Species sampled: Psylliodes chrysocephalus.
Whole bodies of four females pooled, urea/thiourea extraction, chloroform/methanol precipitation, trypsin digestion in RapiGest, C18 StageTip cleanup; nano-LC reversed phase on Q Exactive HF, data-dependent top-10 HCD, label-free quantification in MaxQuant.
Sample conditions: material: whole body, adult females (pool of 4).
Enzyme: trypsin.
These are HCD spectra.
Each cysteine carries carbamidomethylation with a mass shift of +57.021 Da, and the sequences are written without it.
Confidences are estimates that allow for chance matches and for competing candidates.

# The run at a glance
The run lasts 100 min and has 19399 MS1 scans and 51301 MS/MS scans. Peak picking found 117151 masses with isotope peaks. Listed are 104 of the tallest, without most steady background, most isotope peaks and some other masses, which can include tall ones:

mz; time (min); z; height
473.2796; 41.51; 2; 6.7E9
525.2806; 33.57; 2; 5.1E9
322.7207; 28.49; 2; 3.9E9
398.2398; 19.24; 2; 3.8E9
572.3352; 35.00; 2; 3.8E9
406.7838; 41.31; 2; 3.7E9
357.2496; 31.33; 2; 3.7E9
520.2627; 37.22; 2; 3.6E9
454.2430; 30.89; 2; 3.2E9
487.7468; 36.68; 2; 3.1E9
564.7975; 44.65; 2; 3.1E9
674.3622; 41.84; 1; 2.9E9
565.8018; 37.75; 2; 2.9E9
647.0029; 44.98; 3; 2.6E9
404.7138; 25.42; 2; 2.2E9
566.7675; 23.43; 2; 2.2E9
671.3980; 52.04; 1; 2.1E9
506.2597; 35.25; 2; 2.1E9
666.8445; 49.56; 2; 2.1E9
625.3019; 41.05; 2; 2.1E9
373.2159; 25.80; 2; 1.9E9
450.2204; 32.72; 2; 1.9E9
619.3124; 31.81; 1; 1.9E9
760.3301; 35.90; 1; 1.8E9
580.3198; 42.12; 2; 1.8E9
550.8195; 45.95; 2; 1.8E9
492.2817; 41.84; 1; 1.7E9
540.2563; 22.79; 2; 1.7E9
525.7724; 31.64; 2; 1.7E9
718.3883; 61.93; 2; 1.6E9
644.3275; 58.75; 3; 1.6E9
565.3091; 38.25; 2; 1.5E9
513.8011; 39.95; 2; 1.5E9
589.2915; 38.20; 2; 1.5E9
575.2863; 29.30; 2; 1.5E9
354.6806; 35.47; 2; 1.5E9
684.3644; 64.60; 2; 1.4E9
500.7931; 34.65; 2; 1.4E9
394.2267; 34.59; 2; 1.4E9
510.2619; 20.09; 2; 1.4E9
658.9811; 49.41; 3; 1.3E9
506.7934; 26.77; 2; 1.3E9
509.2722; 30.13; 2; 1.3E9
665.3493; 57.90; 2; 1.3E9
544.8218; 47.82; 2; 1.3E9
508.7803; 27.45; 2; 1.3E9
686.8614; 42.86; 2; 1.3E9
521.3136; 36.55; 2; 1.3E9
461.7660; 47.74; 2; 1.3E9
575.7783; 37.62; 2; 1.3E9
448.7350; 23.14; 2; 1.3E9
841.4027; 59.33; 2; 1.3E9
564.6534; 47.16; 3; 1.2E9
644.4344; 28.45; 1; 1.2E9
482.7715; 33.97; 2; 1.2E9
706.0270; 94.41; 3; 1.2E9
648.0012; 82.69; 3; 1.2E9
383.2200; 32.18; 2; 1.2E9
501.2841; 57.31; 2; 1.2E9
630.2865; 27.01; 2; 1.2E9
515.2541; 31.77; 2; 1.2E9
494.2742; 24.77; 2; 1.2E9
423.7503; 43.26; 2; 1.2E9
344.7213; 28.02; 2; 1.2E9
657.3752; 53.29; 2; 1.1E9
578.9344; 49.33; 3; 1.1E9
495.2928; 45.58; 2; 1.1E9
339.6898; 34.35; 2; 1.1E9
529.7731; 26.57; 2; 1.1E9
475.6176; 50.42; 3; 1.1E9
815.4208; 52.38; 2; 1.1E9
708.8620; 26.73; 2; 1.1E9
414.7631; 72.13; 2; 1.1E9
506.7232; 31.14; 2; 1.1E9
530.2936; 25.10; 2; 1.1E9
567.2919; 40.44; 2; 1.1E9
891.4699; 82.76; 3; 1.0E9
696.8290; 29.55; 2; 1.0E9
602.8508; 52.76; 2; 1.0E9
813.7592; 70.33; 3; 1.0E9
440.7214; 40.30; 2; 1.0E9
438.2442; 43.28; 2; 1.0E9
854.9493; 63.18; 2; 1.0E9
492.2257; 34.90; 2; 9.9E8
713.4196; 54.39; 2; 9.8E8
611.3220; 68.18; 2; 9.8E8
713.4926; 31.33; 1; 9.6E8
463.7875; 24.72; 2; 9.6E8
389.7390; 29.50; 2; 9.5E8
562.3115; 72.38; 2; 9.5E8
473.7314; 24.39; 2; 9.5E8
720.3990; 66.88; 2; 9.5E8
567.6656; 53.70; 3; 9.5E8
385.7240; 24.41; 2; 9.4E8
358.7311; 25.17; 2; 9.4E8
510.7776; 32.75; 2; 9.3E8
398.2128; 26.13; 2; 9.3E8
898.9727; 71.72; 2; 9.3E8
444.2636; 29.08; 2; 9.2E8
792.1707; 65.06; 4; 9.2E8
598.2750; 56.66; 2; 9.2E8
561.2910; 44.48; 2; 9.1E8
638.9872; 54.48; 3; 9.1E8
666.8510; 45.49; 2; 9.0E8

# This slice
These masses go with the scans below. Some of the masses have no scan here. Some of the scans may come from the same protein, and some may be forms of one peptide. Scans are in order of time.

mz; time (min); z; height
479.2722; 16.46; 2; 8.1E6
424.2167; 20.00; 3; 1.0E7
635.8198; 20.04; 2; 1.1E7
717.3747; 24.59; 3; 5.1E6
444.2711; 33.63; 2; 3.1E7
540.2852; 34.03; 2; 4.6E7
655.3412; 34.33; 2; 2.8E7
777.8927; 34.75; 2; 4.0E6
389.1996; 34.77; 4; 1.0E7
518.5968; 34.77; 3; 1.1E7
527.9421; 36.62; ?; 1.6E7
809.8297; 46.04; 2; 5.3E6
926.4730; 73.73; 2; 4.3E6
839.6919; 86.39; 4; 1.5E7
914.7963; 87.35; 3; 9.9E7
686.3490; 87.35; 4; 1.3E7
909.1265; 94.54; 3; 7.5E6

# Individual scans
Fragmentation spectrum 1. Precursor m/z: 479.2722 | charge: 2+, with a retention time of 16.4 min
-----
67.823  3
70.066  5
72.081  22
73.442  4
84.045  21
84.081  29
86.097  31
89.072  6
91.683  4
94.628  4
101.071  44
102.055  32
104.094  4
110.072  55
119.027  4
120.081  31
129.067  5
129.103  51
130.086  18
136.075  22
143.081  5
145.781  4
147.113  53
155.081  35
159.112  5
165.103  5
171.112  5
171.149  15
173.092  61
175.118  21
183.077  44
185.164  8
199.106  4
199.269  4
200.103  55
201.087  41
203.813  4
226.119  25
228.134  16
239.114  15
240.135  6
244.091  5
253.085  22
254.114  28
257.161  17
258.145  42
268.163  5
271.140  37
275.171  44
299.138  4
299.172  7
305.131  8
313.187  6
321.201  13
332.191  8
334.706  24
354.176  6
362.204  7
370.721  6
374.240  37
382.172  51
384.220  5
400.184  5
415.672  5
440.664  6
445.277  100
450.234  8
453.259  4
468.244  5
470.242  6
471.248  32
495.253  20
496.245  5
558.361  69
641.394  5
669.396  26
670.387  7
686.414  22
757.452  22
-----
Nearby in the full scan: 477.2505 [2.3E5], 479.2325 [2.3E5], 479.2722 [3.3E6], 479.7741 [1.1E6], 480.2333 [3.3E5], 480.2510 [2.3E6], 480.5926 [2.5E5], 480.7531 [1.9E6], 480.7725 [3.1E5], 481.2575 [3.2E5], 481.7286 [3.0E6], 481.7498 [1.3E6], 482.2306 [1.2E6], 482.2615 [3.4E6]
Top candidate: EAAQIAVQK (prob. 99%)
From: RRM domain-containing protein (PSYICH_LOCUS1090, A0A9P0G2U8)
Peaks accounted for:
y4 445.28
y5 558.36
a2 173.09
internal AQ 200.10
y1 147.11
b4-H2O 382.17
y1-H2O 129.10
b2-H2O 183.08
y2 275.17
Imm-Q 101.07
y2-NH3 258.15
b2 201.09
y3 374.24
internal AAQ 271.14
a1 102.06
Imm-L/I 86.10
Imm-K-NH3 84.08
b3-H2O 254.11
y6-NH3 669.40
y6 686.41
y7 757.45
Imm-V 72.08
Imm-E-H2O 84.05
b5-H2O 495.25
y1-NH3 130.09
y2-H2O 257.16
internal VQ 228.13
internal AVQ 299.17
y7-NH3++ 370.72
internal AQI 313.19
b5-NH3 496.25
internal AV 171.11
internal AA 143.08
b4 400.18

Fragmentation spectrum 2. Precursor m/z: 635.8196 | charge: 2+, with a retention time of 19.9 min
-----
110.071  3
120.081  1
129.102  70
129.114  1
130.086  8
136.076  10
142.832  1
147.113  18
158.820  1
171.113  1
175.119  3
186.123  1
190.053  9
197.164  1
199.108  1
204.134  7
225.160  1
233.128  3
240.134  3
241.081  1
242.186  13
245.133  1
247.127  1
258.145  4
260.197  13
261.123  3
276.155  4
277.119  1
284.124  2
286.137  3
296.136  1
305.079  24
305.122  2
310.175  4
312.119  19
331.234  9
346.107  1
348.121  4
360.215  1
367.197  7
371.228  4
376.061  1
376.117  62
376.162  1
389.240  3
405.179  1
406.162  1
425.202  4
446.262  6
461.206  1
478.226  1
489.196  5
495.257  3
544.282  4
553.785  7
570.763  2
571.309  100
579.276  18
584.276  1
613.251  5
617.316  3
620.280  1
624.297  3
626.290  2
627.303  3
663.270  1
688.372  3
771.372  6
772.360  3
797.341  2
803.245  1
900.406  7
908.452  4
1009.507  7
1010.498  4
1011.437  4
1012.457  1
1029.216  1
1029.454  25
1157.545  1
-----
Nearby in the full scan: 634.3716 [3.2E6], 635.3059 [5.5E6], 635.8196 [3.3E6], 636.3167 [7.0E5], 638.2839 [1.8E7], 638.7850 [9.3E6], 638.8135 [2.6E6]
Top candidate: LKEEFEQYGK (prob. 99%)
From: RRM domain-containing protein (PSYICH_LOCUS1090, A0A9P0G2U8)
Peaks accounted for:
y1-H2O 129.10
y8 1029.45
y9++ 579.28
y1 147.11
b2 242.19
Imm-Y 136.08
y1-NH3 130.09
y3 367.20
y2 204.13
y7 900.41
y6 771.37
y8-H2O 1011.44
b3 371.23
precursor-NH3++ 627.30
y5 624.30
y4 495.26
y9-NH3++ 570.76
b2-NH3 225.16
y4-NH3 478.23
internal FEQ 405.18
y2-H2O 186.12
y9 1157.55
Imm-F 120.08
internal EEF 406.16

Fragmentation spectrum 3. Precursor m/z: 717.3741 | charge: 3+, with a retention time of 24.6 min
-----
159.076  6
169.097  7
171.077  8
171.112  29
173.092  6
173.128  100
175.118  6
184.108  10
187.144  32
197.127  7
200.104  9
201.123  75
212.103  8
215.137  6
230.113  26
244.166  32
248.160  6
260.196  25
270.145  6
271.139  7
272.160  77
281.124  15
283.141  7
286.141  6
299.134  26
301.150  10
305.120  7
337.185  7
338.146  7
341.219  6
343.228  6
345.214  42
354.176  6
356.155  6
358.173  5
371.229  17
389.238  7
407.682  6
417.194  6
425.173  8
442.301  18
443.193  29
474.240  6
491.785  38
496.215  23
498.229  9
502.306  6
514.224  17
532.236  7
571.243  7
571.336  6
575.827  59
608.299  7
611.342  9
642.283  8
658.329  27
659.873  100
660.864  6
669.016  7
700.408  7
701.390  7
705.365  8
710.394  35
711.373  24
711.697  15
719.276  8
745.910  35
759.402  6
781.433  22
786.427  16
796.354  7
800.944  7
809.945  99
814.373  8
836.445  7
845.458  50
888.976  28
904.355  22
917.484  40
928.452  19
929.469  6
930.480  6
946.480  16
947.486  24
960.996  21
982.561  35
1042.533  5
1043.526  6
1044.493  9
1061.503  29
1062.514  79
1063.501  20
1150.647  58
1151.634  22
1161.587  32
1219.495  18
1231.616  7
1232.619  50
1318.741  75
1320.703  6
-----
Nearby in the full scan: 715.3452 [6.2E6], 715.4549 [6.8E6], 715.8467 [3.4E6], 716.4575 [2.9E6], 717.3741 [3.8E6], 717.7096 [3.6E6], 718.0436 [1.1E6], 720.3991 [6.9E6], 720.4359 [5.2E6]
Top candidate: AGTSGSAGAATPAPAPVKGPDELK (prob. 99%)
From: RRM domain-containing protein (PSYICH_LOCUS1090, A0A9P0G2U8)
Peaks accounted for:
y13++ 659.87
y17++ 809.95
y13 1318.74
y11++ 575.83
y11 1150.65
y18++ 845.46
y20++ 917.48
y9++ 491.79
y9 982.56
y14++ 710.39
y15++ 745.91
b6-H2O 443.19
y19++ 888.98
y6 658.33
b3 230.11
b4-H2O 299.13
y2 260.20
precursor-H2O+++ 711.37
y16++ 781.43
y21++ 961.00
b7-H2O 514.22
y3-H2O 371.23
y7 786.43
precursor-NH3+++ 711.70
internal GAAT 301.15
internal AGA 200.10
y12++ 611.34
b11-H2O 814.37
b9-H2O 642.28
b3-H2O 212.10
internal AGAA 271.14
y18-H2O++ 836.45
y17-H2O++ 800.94
b8-H2O 571.24
y3 389.24
b7 532.24
internal PA 169.10
y14-H2O++ 701.39
internal PAPA 337.19
internal PV 197.13
b5-H2O 356.16
internal GT 159.08
internal AT 173.09
internal ATP 270.15

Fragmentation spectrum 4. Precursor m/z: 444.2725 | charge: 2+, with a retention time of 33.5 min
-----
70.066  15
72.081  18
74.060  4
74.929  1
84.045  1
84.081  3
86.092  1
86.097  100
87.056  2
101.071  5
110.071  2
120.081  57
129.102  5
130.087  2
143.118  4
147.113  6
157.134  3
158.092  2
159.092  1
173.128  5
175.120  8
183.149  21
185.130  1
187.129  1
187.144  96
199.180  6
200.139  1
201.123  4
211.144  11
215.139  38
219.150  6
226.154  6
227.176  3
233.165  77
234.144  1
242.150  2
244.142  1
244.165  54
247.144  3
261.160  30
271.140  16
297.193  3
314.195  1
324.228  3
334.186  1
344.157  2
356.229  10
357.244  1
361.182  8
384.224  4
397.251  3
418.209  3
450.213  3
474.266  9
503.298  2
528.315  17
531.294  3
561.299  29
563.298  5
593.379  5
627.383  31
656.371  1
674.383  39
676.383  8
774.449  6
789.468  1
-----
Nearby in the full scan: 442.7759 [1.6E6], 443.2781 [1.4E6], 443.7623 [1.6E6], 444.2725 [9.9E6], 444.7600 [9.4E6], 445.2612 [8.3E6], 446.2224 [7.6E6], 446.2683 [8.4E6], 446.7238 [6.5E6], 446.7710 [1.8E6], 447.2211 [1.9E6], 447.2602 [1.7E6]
Top candidate: LFVGNIPK (prob. 99%)
From: RRM domain-containing protein (PSYICH_LOCUS1090, A0A9P0G2U8)
Peaks accounted for:
Imm-L/I 86.10
a2 233.17
Imm-F 120.08
y2 244.17
y6 627.38
b2 261.16
internal IP-CO 183.15
Imm-V 72.08
y5 528.32
internal VGN 271.14
Imm-P 70.07
internal IP 211.14
y2-H2O 226.15
y7 774.45
internal FV-CO 219.15
y1 147.11
y1-H2O 129.10
internal VGNI 384.22
Imm-K-NH3 84.08
internal FV 247.14
internal FVGN 418.21
b5 531.29
a5 503.30
y1-NH3 130.09
Imm-N 87.06
y6++ 314.20

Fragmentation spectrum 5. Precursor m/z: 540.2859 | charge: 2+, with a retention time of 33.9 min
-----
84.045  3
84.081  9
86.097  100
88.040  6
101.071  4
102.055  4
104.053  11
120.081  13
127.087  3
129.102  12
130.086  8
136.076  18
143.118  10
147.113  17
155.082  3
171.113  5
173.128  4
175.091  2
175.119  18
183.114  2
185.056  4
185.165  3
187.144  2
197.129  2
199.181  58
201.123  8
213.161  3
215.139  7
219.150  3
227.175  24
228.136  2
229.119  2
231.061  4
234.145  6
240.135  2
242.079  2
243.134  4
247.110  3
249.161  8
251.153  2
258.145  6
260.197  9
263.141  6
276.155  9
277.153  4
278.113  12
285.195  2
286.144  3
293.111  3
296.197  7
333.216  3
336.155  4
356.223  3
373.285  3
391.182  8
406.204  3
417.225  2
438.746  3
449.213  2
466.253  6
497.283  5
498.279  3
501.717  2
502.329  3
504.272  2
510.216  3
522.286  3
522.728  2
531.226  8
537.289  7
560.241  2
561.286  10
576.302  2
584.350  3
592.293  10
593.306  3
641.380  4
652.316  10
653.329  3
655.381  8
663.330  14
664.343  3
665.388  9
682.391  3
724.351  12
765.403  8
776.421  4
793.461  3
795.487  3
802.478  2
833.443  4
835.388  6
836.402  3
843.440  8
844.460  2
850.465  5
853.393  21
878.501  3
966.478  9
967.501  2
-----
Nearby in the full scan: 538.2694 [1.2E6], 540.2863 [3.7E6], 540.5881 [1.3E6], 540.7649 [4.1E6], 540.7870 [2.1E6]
Top candidate: LLEYGLDEK (prob. 99%)
From: RRM domain-containing protein (PSYICH_LOCUS1090, A0A9P0G2U8)
Peaks accounted for:
Imm-L/I 86.10
a2 199.18
b2 227.18
y7 853.39
Imm-Y 136.08
y1 147.11
y6 724.35
y1-H2O 129.10
internal GL-CO 143.12
y5 561.29
Imm-K-NH3 84.08
y2 276.16
y8 966.48
y1-NH3 130.09
internal LD-CO 201.12
y3 391.18
internal LE-CO 215.14
y2-H2O 258.15
Imm-D 88.04
y7-H2O 835.39
internal GL 171.11
Imm-E 102.06
internal LE 243.13
Imm-E-H2O 84.05
internal EY 293.11
b5 576.30
internal LD 229.12
y4 504.27

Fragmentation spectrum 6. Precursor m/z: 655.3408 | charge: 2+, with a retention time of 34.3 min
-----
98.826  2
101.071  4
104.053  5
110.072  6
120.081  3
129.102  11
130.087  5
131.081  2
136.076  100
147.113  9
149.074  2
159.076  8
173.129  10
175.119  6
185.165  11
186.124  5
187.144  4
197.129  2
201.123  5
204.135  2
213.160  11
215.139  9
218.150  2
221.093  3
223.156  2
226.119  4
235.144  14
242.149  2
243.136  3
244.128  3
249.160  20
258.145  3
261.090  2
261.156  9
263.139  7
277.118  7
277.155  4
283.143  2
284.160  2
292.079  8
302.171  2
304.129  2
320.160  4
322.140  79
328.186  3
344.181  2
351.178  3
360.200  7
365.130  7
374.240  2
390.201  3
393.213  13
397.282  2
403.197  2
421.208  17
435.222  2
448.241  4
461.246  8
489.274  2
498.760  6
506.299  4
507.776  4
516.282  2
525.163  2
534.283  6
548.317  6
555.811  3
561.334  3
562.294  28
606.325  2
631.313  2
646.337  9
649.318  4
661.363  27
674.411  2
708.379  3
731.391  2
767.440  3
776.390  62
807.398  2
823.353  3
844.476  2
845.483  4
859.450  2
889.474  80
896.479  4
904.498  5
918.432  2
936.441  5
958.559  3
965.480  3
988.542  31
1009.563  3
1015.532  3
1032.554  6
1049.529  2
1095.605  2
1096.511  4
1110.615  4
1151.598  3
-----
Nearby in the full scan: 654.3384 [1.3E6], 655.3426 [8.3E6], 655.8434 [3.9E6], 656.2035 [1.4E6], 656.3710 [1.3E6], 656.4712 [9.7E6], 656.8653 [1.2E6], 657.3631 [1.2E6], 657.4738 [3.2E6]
Top candidate: TGYVLDVTTGQR (prob. 99%)
From: RRM domain-containing protein (PSYICH_LOCUS1090, A0A9P0G2U8)
Peaks accounted for:
Imm-Y 136.08
y8 889.47
b3 322.14
y7 776.39
y9 988.54
y5 562.29
y6 661.36
b4 421.21
internal YV-CO 235.14
a4 393.21
internal VL-CO 185.17
internal VL 213.16
precursor-H2O++ 646.34
y4 461.25
b2 159.08
y3 360.20
internal YV 263.14
y1 175.12
Imm-Q 101.07
internal GYV 320.16
b6 649.32
internal GY 221.09
internal VLD 328.19
y10 1151.60
b5-H2O 516.28
a2 131.08
b4-H2O 403.20
b3-H2O 304.13
b6-H2O 631.31
Likely interfering peptide: SITLELIQHEK [z=2] - y1 147.11, b2 201.12, b3 302.17, y6 767.44, y7 896.48, y8 1009.56, y9 1110.62

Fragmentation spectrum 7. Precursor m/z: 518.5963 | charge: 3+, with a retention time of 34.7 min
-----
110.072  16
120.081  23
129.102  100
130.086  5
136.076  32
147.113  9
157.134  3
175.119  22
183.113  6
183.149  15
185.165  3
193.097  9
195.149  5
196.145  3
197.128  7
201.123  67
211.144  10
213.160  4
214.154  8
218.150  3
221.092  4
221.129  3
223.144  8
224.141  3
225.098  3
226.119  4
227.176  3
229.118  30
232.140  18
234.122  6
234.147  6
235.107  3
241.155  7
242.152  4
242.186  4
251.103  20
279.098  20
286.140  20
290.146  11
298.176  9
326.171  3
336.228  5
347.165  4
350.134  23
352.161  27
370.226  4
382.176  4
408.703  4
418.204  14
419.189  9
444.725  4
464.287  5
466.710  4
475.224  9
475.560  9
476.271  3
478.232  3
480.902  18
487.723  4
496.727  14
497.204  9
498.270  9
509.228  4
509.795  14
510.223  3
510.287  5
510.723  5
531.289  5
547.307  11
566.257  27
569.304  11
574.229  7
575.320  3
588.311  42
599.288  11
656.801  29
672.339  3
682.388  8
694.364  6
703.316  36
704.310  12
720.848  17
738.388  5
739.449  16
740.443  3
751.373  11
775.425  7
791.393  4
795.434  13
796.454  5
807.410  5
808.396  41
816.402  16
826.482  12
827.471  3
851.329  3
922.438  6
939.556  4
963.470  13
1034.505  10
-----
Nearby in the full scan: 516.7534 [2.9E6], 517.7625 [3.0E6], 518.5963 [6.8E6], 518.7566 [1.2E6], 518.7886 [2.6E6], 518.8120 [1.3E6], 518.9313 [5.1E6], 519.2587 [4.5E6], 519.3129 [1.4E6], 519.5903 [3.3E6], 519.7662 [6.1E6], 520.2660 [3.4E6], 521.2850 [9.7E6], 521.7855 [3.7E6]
Top candidate: IKDYAFIHFEDR (prob. 99%)
From: RRM domain-containing protein (PSYICH_LOCUS1090, A0A9P0G2U8)
Peaks accounted for:
y5 703.32
Imm-Y 136.08
y10++ 656.80
y5++ 352.16
y4 566.26
Imm-F 120.08
internal DYA 350.13
y1 175.12
y11+++ 480.90
y11++ 720.85
Imm-H 110.07
y6 816.40
y7 963.47
y2 290.15
y9++ 599.29
y8 1034.51
internal DYAF 497.20
y3 419.19
b6 738.39
internal YAF 382.18
b2 242.19
y6++ 408.70
internal KDYA 478.23

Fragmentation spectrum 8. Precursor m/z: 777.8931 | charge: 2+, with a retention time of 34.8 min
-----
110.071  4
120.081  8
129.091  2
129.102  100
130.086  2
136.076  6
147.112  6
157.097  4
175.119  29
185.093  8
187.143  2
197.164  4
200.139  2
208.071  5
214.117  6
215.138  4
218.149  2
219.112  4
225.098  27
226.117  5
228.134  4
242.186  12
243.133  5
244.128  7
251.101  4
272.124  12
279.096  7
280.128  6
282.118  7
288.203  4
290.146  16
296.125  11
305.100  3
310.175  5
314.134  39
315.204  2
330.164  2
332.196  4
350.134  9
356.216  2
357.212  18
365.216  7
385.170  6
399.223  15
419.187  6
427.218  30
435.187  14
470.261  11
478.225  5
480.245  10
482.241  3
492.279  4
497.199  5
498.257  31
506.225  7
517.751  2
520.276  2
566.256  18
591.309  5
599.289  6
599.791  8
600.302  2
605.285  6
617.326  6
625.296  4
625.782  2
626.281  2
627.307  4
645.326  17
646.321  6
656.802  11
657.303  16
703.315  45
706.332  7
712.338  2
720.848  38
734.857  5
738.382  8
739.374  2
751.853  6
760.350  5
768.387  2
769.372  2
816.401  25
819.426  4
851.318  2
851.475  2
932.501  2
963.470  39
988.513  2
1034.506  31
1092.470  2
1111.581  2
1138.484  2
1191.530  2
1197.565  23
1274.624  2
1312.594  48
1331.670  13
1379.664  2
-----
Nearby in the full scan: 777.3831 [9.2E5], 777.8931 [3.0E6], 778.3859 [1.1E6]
Top candidate: IKDYAFIHFEDR as its M+1 isotope (prob. 99%)
From: RRM domain-containing protein (PSYICH_LOCUS1090, A0A9P0G2U8)
Peaks accounted for:
y10 1312.59
y5 703.32
y7 963.47
y11++ 720.85
y8 1034.51
y1 175.12
y6 816.40
y9 1197.57
b3 357.21
y4 566.26
y10++ M+1 657.30
y2 290.15
b2 242.19
y10++ 656.80
internal DYA 350.13
y9++ M+1 599.79
Imm-F 120.08
b6 738.38
internal KD 244.13
internal DY 279.10
y9++ 599.29
Imm-Y 136.08
y3 419.19
b5 591.31
internal DYAF 497.20
Imm-H 110.07
internal AF 219.11
a4 492.28
internal AFI 332.20
internal DY-CO 251.10
y7++ 482.24
y11-NH3++ 712.34
precursor-H2O++ 768.39
b11 1379.66
y8++ 517.75
b4 520.28

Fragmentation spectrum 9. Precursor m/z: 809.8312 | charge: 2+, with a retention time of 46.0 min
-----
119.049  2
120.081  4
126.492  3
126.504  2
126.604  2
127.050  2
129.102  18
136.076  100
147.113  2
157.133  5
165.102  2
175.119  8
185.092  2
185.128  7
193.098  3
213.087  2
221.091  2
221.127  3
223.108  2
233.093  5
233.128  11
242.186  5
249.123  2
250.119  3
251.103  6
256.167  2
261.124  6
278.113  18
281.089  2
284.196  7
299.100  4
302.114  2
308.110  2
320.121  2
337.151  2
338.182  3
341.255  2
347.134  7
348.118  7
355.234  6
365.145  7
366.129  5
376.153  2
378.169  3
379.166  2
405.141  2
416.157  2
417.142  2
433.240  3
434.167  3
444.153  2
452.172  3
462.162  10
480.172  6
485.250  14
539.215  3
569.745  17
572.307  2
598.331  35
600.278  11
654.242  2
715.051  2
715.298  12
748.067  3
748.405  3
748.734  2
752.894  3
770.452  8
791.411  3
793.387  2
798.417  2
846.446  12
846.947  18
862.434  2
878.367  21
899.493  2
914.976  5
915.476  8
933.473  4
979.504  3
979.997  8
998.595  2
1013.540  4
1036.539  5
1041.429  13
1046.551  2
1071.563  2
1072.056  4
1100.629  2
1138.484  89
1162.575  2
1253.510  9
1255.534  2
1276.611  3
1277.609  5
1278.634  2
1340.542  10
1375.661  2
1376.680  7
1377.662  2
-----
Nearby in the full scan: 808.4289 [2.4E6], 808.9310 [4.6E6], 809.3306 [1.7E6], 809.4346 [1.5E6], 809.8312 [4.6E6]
Top candidate: GGYSDPYYDDFYR as its M+1 isotope (prob. 99%)
From: RRM domain-containing protein (PSYICH_LOCUS1090, A0A9P0G2U8)
Peaks accounted for:
Imm-Y 136.08
y8 1138.48
y6 878.37
b3 278.11
y8++ 569.75
y3 485.25
y7 1041.43
y5 715.30
y4 600.28
internal PY-CO 233.13
b5-H2O 462.16
y10 1340.54
y9 1253.51
y1 175.12
b4 365.15
b4-H2O 347.13
internal YSD-H2O 348.12
internal PY 261.12
b5 480.17
internal YS 251.10
internal YSD 366.13
internal YS-H2O 233.09
Imm-F 120.08
y2 338.18
internal GY-CO 193.10
internal DPYY 539.22
a3 250.12
internal GY 221.09
internal PYYDD 654.24
internal YS-CO 223.11
internal DP-CO 185.09
a4 337.15
internal DP 213.09
internal DPY 376.15

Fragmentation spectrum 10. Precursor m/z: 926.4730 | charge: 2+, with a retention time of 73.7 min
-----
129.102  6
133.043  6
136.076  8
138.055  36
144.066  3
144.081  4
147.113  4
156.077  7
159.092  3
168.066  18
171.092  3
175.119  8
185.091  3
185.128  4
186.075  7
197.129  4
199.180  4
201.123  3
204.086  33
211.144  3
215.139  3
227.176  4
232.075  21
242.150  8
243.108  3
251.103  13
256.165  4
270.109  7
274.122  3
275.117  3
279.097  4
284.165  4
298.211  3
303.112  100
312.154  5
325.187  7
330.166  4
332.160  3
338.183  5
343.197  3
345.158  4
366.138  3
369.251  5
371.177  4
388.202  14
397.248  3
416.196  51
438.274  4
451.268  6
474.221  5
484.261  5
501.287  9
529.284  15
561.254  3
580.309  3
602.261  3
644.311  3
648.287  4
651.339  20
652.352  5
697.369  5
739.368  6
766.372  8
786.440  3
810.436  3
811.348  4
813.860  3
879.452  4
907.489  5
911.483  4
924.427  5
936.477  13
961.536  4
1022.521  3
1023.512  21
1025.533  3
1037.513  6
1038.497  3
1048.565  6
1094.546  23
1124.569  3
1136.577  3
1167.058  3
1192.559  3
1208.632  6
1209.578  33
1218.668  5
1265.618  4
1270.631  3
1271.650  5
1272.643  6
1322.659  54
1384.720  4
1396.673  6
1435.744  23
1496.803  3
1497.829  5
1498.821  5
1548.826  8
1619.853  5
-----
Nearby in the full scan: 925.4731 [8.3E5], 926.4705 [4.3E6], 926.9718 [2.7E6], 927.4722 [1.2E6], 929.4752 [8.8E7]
Top candidate: LTAGLMEVIIYSSPDDK (prob. 90%)
From: RRM domain-containing protein (PSYICH_LOCUS1090, A0A9P0G2U8)
Peaks accounted for:
Imm-Y 136.08
b4-H2O 325.19
y1-H2O 129.10
y9 1037.51
y12 1396.67
y8 924.43
y4 474.22
b5-H2O 438.27
y1 147.11
b2-H2O 197.13
y11 1265.62
y7 811.35
y6 648.29
y10 1136.58
y5 561.25
b4 343.20
b2 215.14
Likely interfering peptide: CAALILDASGLDAELYR [z=2] - y1 175.12, b2 232.08, b3 303.11, y2 338.18, b4 416.20, y3 451.27, b5 529.28, y4 580.31, y6 766.37, y7 879.45, y8 936.48, y9 1023.51, y10 1094.55, y11 1209.58, y12 1322.66, y13 1435.74, y14 1548.83

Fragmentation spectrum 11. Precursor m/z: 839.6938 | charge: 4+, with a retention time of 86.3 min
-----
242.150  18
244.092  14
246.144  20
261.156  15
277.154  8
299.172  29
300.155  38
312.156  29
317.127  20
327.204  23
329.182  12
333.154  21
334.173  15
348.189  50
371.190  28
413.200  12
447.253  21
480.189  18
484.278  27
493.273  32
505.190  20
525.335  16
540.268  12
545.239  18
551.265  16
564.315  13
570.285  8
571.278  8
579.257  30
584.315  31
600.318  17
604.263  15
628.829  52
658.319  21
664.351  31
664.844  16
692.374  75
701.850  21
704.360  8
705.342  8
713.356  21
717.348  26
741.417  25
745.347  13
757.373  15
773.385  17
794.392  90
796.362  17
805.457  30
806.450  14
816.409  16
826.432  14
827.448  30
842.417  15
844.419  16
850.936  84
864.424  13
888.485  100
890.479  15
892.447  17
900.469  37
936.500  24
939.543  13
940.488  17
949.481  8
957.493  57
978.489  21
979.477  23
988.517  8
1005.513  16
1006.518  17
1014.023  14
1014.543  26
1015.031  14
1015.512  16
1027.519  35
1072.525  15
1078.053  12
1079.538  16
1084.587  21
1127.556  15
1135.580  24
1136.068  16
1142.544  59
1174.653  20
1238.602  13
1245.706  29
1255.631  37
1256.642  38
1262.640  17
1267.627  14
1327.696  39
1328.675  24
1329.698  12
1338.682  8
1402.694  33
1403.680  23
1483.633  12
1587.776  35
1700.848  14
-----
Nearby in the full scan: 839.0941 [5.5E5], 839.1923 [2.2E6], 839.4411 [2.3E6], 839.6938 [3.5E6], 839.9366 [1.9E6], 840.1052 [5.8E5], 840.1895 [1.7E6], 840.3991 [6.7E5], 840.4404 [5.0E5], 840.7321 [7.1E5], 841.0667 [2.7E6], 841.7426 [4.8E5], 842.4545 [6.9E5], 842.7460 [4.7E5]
Top candidate: ALDALKEFPVDGALNVLGQFLDSNLEHVSNK as its M+2 isotope (prob. 99%)
From: RRM domain-containing protein (PSYICH_LOCUS1090, A0A9P0G2U8)
Peaks accounted for:
b8 888.49
y14++ 794.39
y15++ 850.94
y10 1142.54
y17++ 957.49
b12++ 628.83
y3 348.19
b13 1327.70
b3 300.16
b12 1256.64
y16++ 900.47
y11 1255.63
y9 1027.52
y14 1587.78
y12 1402.69
b9++ 493.27
b13++ 664.35
y5 584.32
b16++ 827.45
internal ALN 299.17
internal PVD 312.16
b4 371.19
b5 484.28
b7 741.42
y21++ 1135.58
internal LNV 327.20
y6 713.36
y4 447.25
internal GQF 333.15
b10 1084.59
y12++ 701.85
internal GAL 242.15
y8 940.49
b11++ 600.32
y18-NH3++ 1005.51
y2 261.16
y21+++ 757.37
y15-NH3++ 842.42
y18++ 1014.02
y7 826.43
internal DGA 244.09
y15 1700.85
y11-NH3 1238.60
y20++ 1078.05

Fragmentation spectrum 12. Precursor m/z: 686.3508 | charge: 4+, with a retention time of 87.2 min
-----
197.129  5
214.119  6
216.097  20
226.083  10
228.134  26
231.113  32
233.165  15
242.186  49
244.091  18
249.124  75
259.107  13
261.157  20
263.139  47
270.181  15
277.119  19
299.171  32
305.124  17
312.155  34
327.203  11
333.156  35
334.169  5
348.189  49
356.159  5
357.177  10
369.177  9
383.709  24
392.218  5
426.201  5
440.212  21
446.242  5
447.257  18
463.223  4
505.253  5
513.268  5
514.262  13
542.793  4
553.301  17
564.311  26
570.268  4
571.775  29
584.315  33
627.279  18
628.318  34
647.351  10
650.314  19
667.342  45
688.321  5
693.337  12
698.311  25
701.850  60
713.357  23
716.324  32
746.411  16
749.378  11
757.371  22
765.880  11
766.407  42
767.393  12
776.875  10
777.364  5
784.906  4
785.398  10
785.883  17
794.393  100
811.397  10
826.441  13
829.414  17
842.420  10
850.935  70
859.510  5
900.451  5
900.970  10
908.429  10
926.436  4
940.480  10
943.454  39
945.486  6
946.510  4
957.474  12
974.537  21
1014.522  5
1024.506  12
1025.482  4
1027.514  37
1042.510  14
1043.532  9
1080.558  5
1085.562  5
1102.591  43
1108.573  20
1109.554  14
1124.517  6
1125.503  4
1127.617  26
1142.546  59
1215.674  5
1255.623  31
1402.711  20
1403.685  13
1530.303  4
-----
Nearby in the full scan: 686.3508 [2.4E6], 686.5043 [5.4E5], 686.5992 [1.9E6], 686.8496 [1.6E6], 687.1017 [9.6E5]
Top candidate: EFPVDGALNVLGQFLDSNLEHVSNK (prob. 99%)
From: RRM domain-containing protein (PSYICH_LOCUS1090, A0A9P0G2U8)
Peaks accounted for:
y14++ 794.39
a2 249.12
y15++ 850.94
y12++ 701.85
y10 1142.55
y3 348.19
b9 943.45
y9 1027.51
internal GQF 333.16
internal PVD 312.16
y11++ 628.32
y5 584.32
internal ALN 299.17
b7 716.32
y11 1255.62
y10++ 571.78
internal LN 228.13
b7-H2O 698.31
y6 713.36
internal PVDGA 440.21
y12 1402.71
y2 261.16
b2 277.12
y4 447.26
b6-H2O 627.28
internal DGA 244.09
internal PVDGAL 553.30
y14-NH3++ 785.88
b8 829.41
internal VLG 270.18
b10 1042.51
b2-H2O 259.11
y9++ 514.26
y7 826.44
b10-H2O 1024.51
y17++ 957.47
y12-NH3++ 693.34
internal LNV 327.20
y13++ 765.88
y6++ 357.18
b8-H2O 811.40
y8 940.48
y15-NH3++ 842.42
y14-H2O++ 785.40
internal PVDG 369.18
internal NV 214.12
y10-H2O 1124.52
internal PV 197.13
internal LGQF 446.24
a10 1014.52
y9-H2O++ 505.25
b3-H2O 356.16
b9-NH3 926.44
b10-NH3 1025.48
y10-NH3 1125.50

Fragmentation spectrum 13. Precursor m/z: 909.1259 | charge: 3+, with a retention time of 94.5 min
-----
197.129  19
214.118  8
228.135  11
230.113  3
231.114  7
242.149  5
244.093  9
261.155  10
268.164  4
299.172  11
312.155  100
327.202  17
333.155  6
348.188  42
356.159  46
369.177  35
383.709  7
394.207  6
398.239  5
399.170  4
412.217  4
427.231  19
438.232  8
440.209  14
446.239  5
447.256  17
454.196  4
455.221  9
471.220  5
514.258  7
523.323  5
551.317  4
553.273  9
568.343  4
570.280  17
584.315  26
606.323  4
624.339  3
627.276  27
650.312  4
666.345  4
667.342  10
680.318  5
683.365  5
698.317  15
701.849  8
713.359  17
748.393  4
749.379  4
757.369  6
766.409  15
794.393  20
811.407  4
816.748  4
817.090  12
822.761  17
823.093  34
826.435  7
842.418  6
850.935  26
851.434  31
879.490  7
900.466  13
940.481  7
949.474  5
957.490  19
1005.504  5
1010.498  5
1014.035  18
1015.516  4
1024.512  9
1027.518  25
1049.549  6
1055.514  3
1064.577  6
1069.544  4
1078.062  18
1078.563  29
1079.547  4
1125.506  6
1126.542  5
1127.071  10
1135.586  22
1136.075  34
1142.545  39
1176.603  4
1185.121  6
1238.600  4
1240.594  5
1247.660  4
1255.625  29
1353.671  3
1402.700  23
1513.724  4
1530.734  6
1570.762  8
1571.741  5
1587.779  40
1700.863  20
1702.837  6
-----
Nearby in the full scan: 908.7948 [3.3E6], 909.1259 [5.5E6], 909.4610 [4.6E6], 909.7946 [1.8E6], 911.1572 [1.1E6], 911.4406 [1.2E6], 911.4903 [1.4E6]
Top candidate: not identified

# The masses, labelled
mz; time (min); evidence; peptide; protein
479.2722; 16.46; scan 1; EAAQIAVQK; RRM domain-containing protein (A0A9P0G2U8)
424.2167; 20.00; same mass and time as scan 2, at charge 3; LKEEFEQYGK; RRM domain-containing protein (A0A9P0G2U8)
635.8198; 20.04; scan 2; LKEEFEQYGK; RRM domain-containing protein (A0A9P0G2U8)
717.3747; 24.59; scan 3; AGTSGSAGAATPAPAPVKGPDELK; RRM domain-containing protein (A0A9P0G2U8)
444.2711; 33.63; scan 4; LFVGNIPK; RRM domain-containing protein (A0A9P0G2U8)
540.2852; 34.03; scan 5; LLEYGLDEK; RRM domain-containing protein (A0A9P0G2U8)
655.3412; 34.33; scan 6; TGYVLDVTTGQR; RRM domain-containing protein (A0A9P0G2U8)
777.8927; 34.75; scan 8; IKDYAFIHFEDR as its M+1 isotope; RRM domain-containing protein (A0A9P0G2U8)
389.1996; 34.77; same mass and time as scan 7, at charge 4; IKDYAFIHFEDR; RRM domain-containing protein (A0A9P0G2U8)
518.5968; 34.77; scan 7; IKDYAFIHFEDR; RRM domain-containing protein (A0A9P0G2U8)
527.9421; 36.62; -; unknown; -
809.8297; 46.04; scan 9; GGYSDPYYDDFYR as its M+1 isotope; RRM domain-containing protein (A0A9P0G2U8)
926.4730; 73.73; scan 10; LTAGLMEVIIYSSPDDK; RRM domain-containing protein (A0A9P0G2U8)
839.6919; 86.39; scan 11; ALDALKEFPVDGALNVLGQFLDSNLEHVSNK as its M+2 isotope; RRM domain-containing protein (A0A9P0G2U8)
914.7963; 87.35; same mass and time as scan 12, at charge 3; EFPVDGALNVLGQFLDSNLEHVSNK; RRM domain-containing protein (A0A9P0G2U8)
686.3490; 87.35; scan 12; EFPVDGALNVLGQFLDSNLEHVSNK; RRM domain-containing protein (A0A9P0G2U8)
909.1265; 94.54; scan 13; unknown; -

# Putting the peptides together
- Scans 1, 2, 3, 4, 5, 6, 7, 8, 9, 10, 11 and 12: 11 peptides of RRM domain-containing protein (PSYICH_LOCUS1090, A0A9P0G2U8). These scans cover residues 28-36, 59-89, 106-129, 137-148, 218-226, 249-256, 270-286, 358-367, 374-385 and 488-500 of its 651 residues.